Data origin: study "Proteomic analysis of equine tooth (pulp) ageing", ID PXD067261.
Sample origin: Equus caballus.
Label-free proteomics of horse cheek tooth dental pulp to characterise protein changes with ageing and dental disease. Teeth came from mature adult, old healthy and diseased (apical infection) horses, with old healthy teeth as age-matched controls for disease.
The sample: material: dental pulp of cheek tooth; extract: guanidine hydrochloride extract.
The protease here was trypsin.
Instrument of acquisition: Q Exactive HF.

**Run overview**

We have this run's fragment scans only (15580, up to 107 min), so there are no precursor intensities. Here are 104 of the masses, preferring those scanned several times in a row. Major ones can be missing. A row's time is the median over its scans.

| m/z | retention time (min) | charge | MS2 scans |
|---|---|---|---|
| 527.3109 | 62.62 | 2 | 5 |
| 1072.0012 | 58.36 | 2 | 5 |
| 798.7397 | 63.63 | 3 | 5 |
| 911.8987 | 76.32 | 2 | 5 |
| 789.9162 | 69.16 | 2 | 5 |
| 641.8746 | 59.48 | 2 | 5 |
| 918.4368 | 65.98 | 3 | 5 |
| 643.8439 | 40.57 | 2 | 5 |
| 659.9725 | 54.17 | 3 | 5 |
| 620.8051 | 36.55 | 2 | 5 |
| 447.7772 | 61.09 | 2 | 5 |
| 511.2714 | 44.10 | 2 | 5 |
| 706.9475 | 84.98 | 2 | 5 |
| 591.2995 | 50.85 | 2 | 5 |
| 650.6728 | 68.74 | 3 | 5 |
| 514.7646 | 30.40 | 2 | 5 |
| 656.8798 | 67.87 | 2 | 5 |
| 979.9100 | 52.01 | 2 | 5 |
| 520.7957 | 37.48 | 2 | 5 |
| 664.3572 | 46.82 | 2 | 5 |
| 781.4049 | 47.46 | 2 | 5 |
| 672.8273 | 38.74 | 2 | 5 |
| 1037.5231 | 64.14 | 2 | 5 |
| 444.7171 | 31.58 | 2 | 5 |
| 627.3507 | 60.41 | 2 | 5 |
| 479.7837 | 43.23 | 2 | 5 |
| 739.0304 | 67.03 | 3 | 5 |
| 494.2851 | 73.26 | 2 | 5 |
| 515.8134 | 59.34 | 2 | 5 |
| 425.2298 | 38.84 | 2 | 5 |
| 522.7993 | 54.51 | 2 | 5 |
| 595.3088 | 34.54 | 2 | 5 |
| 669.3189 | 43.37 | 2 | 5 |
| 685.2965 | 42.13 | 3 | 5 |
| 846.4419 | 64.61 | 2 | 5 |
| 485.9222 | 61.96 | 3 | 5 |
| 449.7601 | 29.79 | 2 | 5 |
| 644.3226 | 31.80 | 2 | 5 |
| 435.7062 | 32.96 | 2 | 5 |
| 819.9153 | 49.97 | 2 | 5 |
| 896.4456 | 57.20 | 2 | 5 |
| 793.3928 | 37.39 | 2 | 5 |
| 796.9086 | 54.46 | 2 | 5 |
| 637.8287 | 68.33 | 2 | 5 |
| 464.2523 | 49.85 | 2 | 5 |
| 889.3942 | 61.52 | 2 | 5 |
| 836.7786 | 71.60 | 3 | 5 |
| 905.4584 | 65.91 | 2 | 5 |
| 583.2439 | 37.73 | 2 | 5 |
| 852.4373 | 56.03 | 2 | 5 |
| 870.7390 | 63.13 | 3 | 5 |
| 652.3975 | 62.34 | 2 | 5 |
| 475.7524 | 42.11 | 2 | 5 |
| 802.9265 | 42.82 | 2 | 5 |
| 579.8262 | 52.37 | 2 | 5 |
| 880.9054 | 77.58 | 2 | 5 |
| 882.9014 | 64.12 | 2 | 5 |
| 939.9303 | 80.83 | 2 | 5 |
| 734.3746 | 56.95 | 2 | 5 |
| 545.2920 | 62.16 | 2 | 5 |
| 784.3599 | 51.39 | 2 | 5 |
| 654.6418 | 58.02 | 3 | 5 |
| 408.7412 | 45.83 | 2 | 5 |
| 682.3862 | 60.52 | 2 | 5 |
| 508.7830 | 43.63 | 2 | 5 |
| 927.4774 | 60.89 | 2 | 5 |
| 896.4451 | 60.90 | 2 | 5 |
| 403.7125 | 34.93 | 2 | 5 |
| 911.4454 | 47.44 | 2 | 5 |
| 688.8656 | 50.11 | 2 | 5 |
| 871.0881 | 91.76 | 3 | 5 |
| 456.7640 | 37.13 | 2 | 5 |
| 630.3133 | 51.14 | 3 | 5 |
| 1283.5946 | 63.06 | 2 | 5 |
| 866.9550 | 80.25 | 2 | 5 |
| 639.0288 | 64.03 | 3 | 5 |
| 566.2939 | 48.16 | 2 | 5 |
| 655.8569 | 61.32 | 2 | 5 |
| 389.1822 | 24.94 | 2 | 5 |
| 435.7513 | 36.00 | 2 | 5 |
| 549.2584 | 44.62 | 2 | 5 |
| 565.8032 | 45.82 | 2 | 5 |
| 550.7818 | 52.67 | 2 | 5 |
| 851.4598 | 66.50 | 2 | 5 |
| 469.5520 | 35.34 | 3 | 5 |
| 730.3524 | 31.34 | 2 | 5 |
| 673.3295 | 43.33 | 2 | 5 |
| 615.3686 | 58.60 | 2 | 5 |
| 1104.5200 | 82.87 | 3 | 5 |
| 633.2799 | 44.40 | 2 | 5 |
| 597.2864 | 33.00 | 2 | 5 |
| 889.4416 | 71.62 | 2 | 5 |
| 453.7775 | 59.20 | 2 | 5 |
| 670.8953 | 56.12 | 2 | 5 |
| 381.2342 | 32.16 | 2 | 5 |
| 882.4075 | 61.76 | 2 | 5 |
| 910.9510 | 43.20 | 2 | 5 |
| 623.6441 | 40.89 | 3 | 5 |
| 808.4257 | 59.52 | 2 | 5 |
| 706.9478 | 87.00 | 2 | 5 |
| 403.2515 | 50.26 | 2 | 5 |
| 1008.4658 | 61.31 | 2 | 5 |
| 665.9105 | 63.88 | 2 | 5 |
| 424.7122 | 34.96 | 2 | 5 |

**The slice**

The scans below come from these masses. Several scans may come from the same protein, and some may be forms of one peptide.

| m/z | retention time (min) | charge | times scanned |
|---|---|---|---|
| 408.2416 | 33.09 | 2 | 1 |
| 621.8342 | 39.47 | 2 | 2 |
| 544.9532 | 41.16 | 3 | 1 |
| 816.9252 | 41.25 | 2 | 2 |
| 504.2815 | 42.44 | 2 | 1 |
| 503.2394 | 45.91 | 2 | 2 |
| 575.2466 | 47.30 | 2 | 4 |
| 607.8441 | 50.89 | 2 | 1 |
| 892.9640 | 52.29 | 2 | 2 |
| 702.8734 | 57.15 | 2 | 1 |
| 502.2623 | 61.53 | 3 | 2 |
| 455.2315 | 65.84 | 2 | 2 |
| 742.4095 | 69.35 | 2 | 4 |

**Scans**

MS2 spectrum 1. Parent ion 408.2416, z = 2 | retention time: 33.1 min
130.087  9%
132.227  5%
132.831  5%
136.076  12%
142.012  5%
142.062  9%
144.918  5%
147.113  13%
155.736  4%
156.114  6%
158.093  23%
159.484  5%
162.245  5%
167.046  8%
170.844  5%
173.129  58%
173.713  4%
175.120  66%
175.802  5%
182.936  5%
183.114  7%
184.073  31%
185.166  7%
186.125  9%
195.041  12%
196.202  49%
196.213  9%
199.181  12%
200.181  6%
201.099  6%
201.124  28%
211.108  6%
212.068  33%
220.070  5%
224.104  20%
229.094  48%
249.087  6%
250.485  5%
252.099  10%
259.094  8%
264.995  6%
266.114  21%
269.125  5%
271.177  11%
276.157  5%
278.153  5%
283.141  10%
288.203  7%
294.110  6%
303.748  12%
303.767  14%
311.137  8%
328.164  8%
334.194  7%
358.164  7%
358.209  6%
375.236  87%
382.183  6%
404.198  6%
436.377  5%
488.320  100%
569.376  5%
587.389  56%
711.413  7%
Putative IDs:
1. NNVLSIR	99%
From: Olfactomedin 4 (OLFM4, F7DPZ6)
Fragment assignments: 158.093 = y(1)-NH3, 173.129 = int LS-CO, 175.120 = y(1), 183.114 = int LS-H2O, 201.099 = a(2), 201.124 = int LS, 212.068 = b(2)-NH3, 229.094 = b(2), 271.177 = y(2)-NH3, 288.203 = y(2), 311.137 = b(3)-NH3, 328.164 = b(3), 358.209 = y(3)-NH3, 375.236 = y(3), 488.320 = y(4), 569.376 = y(5)-H2O, 587.389 = y(5)

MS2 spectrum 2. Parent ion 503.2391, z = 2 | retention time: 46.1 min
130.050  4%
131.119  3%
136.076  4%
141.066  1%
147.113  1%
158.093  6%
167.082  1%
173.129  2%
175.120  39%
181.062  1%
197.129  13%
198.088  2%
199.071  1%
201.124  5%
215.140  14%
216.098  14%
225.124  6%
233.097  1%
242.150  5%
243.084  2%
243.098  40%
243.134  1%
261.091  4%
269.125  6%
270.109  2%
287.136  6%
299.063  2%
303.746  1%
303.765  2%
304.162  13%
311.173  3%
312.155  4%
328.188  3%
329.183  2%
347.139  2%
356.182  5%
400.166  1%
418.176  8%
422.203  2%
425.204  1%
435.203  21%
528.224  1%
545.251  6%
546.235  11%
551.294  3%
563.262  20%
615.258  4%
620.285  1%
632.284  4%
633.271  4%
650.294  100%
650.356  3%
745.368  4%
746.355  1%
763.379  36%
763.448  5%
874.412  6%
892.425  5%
Putative IDs:
1. [Acetyl]-AELSQMER	99%
From: Protein S100-A9 (S100A9, A0A9L0SP56)
Fragment assignments: 158.093 = y(1)-NH3, 173.129 = int LS-CO, 175.120 = y(1), 198.088 = int SQ-H2O, 201.124 = int LS, 215.140 = int EL-CO, 216.098 = int SQ, 225.124 = int EL-H2O, 233.097 = int ME-CO, 243.098 = b(2), 243.134 = int EL, 261.091 = int ME, 287.136 = y(2)-NH3, 304.162 = y(2), 311.173 = int LSQ-H2O, 328.188 = a(3), 329.183 = int LSQ, 347.139 = int SQM, 356.182 = b(3), 418.176 = y(3)-NH3, 425.204 = b(4)-H2O, 435.203 = y(3), 545.251 = y(4)-H2O, 546.235 = y(4)-NH3, 563.262 = y(4), 632.284 = y(5)-H2O, 633.271 = y(5)-NH3, 650.294 = y(5), 745.368 = y(6)-H2O, 746.355 = y(6)-NH3, 763.379 = y(6), 874.412 = y(7)-H2O, 892.425 = y(7)

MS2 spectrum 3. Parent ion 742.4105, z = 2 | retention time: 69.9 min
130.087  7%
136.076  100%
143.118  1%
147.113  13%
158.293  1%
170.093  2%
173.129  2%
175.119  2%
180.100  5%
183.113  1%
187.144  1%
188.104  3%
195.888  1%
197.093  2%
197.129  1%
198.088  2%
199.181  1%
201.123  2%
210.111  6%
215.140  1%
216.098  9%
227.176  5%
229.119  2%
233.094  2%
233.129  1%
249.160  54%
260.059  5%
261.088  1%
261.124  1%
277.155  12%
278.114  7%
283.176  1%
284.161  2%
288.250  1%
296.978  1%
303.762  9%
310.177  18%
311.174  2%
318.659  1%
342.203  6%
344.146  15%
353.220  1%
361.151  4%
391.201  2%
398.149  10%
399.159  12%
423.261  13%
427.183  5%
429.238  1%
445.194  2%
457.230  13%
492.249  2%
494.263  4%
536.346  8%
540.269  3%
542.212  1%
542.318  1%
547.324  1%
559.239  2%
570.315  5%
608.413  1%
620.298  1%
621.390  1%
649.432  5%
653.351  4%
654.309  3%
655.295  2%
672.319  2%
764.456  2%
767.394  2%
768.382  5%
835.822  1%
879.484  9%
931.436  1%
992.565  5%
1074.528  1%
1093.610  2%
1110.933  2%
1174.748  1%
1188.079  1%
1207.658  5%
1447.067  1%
Putative IDs:
1. LYNTLDDLLLYK	99%
From: Olfactomedin 4 (OLFM4, F7DPZ6)
Fragment assignments: 130.087 = y(1)-NH3, 136.076 = imm Y, 147.113 = y(1), 187.144 = int TL-CO, 188.104 = int NT-CO, 197.129 = int TL-H2O, 198.088 = int NT-H2O, 199.181 = int LL-CO, 201.123 = int LD-CO, 215.140 = int TL, 216.098 = int NT, 227.176 = int LL, 229.119 = int LD, 249.160 = a(2), 277.155 = b(2), 278.114 = int YN, 310.177 = y(2), 342.203 = int DLL, 344.146 = int LDD, 391.201 = b(3), 423.261 = y(3), 445.194 = int TLDD, 457.230 = int LDDL, 492.249 = b(4), 536.346 = y(4), 649.432 = y(5), 764.456 = y(6), 879.484 = y(7), 931.436 = b(8)-NH3, 992.565 = y(8), 1093.610 = y(9), 1207.658 = y(10)

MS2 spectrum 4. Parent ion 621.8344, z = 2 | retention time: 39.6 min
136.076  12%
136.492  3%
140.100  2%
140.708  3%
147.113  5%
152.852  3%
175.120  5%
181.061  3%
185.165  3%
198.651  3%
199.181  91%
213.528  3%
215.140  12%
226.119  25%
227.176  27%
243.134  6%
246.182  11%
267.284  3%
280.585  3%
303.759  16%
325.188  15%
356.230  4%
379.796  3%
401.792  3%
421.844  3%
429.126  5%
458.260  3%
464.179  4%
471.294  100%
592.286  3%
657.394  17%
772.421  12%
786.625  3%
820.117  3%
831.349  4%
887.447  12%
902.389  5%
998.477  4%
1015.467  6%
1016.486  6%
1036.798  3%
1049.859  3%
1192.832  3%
Putative IDs:
1. ILEDN[Deamidated]SVPQVK	99%
From: Pyruvate dehydrogenase E1 component subunit beta (PDHB, A0A9L0THY9)
Fragment assignments: 147.113 = y(1), 199.181 = a(2), 215.140 = int LE-CO, 226.119 = int PQ, 227.176 = b(2), 243.134 = int LE, 246.182 = y(2), 325.188 = int VPQ, 356.230 = y(3)-H2O, 471.294 = y(4), 657.394 = y(6), 772.421 = y(7), 887.447 = y(8), 998.477 = y(9)-H2O, 1016.486 = y(9)

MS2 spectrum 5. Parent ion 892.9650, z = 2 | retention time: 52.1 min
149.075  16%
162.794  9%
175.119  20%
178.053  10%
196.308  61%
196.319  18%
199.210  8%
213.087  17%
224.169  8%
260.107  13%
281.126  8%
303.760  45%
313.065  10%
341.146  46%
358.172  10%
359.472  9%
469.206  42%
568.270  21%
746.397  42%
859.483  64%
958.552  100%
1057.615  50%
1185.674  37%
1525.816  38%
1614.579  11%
Putative IDs:
1. MQPDQQVVINC[Carbamidomethyl]AIIR	99%
From: Vasodilator-stimulated phosphoprotein (VASP, F6VZY5)
Fragment assignments: 175.119 = y(1), 213.087 = int PD, 260.107 = b(2), 341.146 = int QPD, 469.206 = int QPDQ, 568.270 = int PDQQV, 746.397 = y(6), 859.483 = y(7), 958.552 = y(8), 1057.615 = y(9), 1185.674 = y(10), 1525.816 = y(13)

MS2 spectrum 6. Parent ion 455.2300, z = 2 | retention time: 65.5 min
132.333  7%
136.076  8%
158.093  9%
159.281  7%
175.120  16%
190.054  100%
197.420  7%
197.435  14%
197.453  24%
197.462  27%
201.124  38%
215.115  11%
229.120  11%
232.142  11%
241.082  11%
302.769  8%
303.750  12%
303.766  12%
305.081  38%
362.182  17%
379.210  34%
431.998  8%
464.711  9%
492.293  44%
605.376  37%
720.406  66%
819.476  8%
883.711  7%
Putative IDs:
1. [Acetyl]-M[Oxidation]DLLFGR	99%
From: Charged multivesicular body protein 2A (CHMP2A, F6PUX8)
Fragment assignments: 158.093 = y(1)-NH3, 175.120 = y(1), 190.054 = b(1), 201.124 = int DL-CO, 215.115 = y(2)-NH3, 229.120 = int DL, 232.142 = y(2), 241.082 = b(2)-CH4SO, 305.081 = b(2), 362.182 = y(3)-NH3, 379.210 = y(3), 492.293 = y(4), 605.376 = y(5), 720.406 = y(6)

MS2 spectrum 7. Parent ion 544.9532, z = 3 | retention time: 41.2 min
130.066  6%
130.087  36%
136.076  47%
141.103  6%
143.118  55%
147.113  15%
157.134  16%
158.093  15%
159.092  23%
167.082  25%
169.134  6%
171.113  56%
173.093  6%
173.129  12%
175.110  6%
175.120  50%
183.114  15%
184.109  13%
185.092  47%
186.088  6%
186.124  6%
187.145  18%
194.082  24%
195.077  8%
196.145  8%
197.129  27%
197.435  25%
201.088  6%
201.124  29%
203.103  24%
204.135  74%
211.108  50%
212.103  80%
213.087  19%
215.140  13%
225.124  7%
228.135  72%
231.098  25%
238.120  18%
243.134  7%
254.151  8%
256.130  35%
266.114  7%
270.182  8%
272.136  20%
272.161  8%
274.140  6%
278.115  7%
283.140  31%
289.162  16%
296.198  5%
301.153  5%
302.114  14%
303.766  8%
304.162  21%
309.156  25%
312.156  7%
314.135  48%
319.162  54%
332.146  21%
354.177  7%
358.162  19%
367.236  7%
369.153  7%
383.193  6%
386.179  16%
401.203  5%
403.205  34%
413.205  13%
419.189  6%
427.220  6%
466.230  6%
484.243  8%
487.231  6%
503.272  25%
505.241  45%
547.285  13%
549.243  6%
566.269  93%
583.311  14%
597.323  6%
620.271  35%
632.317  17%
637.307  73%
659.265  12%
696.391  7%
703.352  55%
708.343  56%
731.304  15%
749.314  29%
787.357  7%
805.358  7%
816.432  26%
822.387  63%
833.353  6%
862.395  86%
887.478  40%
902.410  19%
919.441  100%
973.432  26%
Putative IDs:
1. VAVTETLPNAAYNNR	99%
From: Olfactomedin 4 (OLFM4, F7DPZ6)
Fragment assignments: 136.076 = imm Y, 143.118 = a(2), 158.093 = y(1)-NH3, 171.113 = b(2), 175.120 = y(1), 254.151 = int AVT-H2O, 270.182 = b(3), 272.136 = y(2)-NH3, 272.161 = int AVT, 283.140 = int PNA, 289.162 = y(2), 314.135 = int TET-H2O, 332.146 = int TET, 354.177 = int PNAA, 386.179 = y(3)-NH3, 401.203 = int AVTE, 403.205 = y(3), 549.243 = y(4)-NH3, 566.269 = y(4), 583.311 = b(6)-H2O, 637.307 = y(5), 696.391 = b(7)-H2O, 708.343 = y(6), 805.358 = y(7)-NH3, 822.387 = y(7), 902.410 = y(8)-NH3, 919.441 = y(8)

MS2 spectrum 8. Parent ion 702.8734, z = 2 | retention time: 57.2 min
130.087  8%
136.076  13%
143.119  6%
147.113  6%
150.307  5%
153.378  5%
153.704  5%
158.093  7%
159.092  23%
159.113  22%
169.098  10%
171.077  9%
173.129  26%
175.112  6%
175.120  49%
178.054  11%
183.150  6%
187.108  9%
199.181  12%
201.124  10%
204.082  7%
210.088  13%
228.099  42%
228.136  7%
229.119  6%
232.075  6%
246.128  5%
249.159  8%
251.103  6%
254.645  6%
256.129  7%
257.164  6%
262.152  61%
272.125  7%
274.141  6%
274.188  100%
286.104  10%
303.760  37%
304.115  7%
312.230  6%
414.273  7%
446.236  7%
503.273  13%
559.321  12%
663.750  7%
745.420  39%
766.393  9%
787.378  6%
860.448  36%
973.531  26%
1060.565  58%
Putative IDs:
1. ASSVSLDSVLGDVR	99%
From: Formin like 1 (FMNL1, A0A9L0RDW2)
Fragment assignments: 158.093 = y(1)-NH3, 159.113 = int SV-CO, 169.098 = int SV-H2O, 173.129 = int SL-CO, 175.120 = y(1), 187.108 = int SV, 201.124 = int SL, 228.099 = b(3)-H2O, 229.119 = int LD, 256.129 = int SSV-H2O, 257.164 = y(2)-NH3, 272.125 = int GDV, 274.141 = int SSV, 274.188 = y(2), 446.236 = y(4), 559.321 = y(5), 745.420 = y(7), 860.448 = y(8), 973.531 = y(9), 1060.565 = y(10)

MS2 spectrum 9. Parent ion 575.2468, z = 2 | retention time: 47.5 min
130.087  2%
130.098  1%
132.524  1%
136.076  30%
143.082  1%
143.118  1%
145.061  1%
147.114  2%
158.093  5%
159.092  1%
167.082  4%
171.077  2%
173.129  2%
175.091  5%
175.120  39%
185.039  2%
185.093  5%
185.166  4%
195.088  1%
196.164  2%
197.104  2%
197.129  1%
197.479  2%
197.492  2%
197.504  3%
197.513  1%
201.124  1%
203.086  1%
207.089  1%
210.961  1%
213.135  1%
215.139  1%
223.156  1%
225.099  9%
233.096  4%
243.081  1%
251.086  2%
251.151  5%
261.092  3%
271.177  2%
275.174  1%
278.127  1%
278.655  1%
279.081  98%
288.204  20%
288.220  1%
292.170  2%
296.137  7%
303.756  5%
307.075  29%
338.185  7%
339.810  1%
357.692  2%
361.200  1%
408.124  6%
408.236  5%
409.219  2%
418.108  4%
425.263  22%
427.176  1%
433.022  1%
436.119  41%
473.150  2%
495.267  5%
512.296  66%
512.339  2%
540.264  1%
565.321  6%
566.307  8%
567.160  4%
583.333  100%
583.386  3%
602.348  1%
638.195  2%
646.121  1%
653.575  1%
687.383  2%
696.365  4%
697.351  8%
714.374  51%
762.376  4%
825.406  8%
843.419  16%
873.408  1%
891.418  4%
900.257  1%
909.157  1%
Putative IDs:
1. C[Pyro-carbamidomethyl]YEMASHLR	75%
From: Profilin (A0A3Q2HRV7), if the peptide is right
Fragment assignments: 136.076 = imm Y, 158.093 = y(1)-NH3, 175.091 = int MA-CO, 175.120 = y(1), 197.104 = int SH-CO, 203.086 = int MA, 207.089 = int SH-H2O, 223.156 = int HL-CO, 225.099 = int SH, 233.096 = int EM-CO, 243.081 = int EM-H2O, 251.151 = int HL, 261.092 = int EM, 271.177 = y(2)-NH3, 278.127 = int ASH-H2O, 279.081 = a(2), 288.204 = y(2), 292.170 = y(5)^2, 296.137 = int ASH, 307.075 = b(2), 338.185 = int SHL, 357.692 = y(6)^2, 408.124 = a(3), 408.236 = y(3)-NH3, 409.219 = int ASHL, 418.108 = b(3)-H2O, 425.263 = y(3), 427.176 = int MASH, 436.119 = b(3), 495.267 = y(4)-NH3, 512.296 = y(4), 565.321 = y(5)-H2O, 566.307 = y(5)-NH3, 567.160 = b(4), 583.333 = y(5), 638.195 = b(5), 696.365 = y(6)-H2O, 697.351 = y(6)-NH3, 714.374 = y(6), 825.406 = y(7)-H2O, 843.419 = y(7)

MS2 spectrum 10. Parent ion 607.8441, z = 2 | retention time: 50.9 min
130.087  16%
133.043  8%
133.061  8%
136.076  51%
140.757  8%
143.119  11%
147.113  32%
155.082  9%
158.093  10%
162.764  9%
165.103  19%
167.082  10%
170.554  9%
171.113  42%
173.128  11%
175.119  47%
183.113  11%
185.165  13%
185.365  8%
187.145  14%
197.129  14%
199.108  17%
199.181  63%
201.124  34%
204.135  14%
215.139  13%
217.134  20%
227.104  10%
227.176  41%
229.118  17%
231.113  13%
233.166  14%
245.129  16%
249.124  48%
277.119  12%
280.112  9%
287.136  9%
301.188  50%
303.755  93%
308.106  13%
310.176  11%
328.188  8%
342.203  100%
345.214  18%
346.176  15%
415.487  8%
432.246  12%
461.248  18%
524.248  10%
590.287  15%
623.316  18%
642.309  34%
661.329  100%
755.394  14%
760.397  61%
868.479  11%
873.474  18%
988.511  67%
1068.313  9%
Putative IDs:
1. LLDLVAEAQSR	99%
From: G-protein-signaling modulator 3 (GPSM3, F6T1Q7)
Fragment assignments: 143.119 = int VA-CO, 158.093 = y(1)-NH3, 171.113 = int VA, 175.119 = y(1), 199.181 = a(2), 201.124 = int LD-CO, 227.176 = b(2), 229.118 = int LD, 287.136 = y(5)-NH3^2, 328.188 = int DLV, 342.203 = b(3), 461.248 = y(4), 590.287 = y(5), 661.329 = y(6), 760.397 = y(7), 873.474 = y(8), 988.511 = y(9)

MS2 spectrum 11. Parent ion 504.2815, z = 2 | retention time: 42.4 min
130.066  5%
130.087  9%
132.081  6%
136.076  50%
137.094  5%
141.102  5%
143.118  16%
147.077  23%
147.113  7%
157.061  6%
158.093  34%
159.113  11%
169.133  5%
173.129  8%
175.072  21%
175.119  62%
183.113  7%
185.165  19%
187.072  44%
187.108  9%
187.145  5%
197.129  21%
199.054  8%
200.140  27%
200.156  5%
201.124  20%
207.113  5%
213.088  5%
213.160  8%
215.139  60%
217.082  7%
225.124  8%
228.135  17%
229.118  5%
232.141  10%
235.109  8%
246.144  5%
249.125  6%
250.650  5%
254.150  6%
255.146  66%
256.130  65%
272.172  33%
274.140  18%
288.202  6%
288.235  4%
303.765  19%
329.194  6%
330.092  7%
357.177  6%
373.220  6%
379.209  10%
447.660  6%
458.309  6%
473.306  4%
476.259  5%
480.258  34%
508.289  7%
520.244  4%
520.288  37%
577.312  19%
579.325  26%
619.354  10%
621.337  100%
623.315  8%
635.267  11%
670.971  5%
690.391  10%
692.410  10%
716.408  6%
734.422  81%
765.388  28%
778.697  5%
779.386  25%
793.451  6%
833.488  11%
Putative IDs:
1. SSVLTFTPR	99%
From: Ig-like domain-containing protein (LOC100065833, F7CBV6)
Fragment assignments: 147.077 = a(2), 157.061 = b(2)-H2O, 158.093 = y(1)-NH3, 159.113 = int SV-CO, 175.072 = b(2), 175.119 = y(1), 185.165 = int VL-CO, 187.108 = int SV, 187.145 = int LT-CO, 197.129 = int LT-H2O, 213.160 = int VL, 215.139 = int LT, 246.144 = a(3), 249.125 = int TF, 255.146 = y(2)-NH3, 256.130 = b(3)-H2O, 272.172 = y(2), 274.140 = b(3), 373.220 = y(3), 520.288 = y(4), 621.337 = y(5), 716.408 = y(6)-H2O, 734.422 = y(6), 833.488 = y(7)

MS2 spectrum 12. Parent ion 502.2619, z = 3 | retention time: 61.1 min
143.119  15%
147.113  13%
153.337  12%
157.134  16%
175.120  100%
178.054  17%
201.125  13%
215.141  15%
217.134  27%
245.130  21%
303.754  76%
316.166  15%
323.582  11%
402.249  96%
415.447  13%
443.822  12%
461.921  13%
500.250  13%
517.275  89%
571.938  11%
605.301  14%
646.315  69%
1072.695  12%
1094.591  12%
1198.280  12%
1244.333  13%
Putative IDs: unknown

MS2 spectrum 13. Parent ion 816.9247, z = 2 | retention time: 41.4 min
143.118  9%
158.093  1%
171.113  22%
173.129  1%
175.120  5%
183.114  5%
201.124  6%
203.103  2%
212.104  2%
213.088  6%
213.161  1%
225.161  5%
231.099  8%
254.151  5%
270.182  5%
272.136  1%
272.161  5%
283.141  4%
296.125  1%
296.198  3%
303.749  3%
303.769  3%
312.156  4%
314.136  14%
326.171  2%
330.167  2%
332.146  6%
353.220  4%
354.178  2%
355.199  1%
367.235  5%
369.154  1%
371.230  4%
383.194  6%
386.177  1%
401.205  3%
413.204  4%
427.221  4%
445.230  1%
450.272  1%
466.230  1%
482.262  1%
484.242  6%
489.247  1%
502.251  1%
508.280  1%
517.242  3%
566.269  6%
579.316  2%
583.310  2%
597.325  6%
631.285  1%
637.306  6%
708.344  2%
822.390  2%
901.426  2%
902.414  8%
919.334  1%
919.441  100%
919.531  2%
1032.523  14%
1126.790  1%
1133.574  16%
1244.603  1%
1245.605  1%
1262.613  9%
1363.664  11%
The same neutral mass as scan 7, at another charge and at about the same time. Shared peaks include scan 7's b(2), b(3), y(1), y(4), y(5), y(6), y(7) and y(8).
Putative IDs:
1. VAVTETLPNAAYNNR	99%
From: Olfactomedin 4 (OLFM4, F7DPZ6)
Fragment assignments: 143.118 = a(2), 158.093 = y(1)-NH3, 171.113 = b(2), 173.129 = int VT-CO, 175.120 = y(1), 183.114 = int VT-H2O, 201.124 = int VT, 203.103 = int TE-CO, 212.104 = int PN, 213.088 = int TE-H2O, 231.099 = int TE, 254.151 = int AVT-H2O, 270.182 = b(3), 272.136 = y(2)-NH3, 272.161 = int AVT, 283.141 = int PNA, 312.156 = int VTE-H2O, 314.136 = int TET-H2O, 330.167 = int VTE, 332.146 = int TET, 353.220 = b(4)-H2O, 354.178 = int PNAA, 371.230 = b(4), 386.177 = y(3)-NH3, 401.205 = int AVTE, 445.230 = int TETL, 482.262 = b(5)-H2O, 517.242 = int PNAAY, 566.269 = y(4), 583.310 = b(6)-H2O, 631.285 = int PNAAYN, 637.306 = y(5), 708.344 = y(6), 822.390 = y(7), 902.414 = y(8)-NH3, 919.441 = y(8), 1032.523 = y(9), 1133.574 = y(10), 1244.603 = y(11)-H2O, 1245.605 = y(11)-H2O isotope, 1262.613 = y(11), 1363.664 = y(12)

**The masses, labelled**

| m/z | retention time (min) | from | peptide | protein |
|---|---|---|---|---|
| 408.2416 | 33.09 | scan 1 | NNVLSIR | OLFM4 |
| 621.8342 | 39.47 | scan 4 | ILEDN[Deamidated]SVPQVK | PDHB |
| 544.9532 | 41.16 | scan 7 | VAVTETLPNAAYNNR | OLFM4 |
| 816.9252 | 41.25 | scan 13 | VAVTETLPNAAYNNR | OLFM4 |
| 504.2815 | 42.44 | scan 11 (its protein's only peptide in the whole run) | SSVLTFTPR | Ig-like domain-containing protein (F7CBV6) (rests on one peptide) |
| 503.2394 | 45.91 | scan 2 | [Acetyl]-AELSQMER | S100A9 |
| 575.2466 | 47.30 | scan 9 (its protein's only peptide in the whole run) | C[Pyro-carbamidomethyl]YEMASHLR (uncertain) | Profilin (A0A3Q2HRV7), if the peptide is right (rests on one peptide) |
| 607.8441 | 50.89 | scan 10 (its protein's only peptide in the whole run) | LLDLVAEAQSR | GPSM3 (rests on one peptide) |
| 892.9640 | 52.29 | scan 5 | MQPDQQVVINC[Carbamidomethyl]AIIR | VASP |
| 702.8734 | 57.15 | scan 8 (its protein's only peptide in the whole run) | ASSVSLDSVLGDVR | FMNL1 (rests on one peptide) |
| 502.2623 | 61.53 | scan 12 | unassigned | - |
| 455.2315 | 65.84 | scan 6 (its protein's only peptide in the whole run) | [Acetyl]-M[Oxidation]DLLFGR | CHMP2A (rests on one peptide) |
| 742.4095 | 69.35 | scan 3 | LYNTLDDLLLYK | OLFM4 |

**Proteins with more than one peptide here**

- Scans 1, 3, 7 and 13: 3 peptides of Olfactomedin 4 (OLFM4, F7DPZ6). These scans cover residues 196-202, 294-305 and 347-361 of its 502 residues.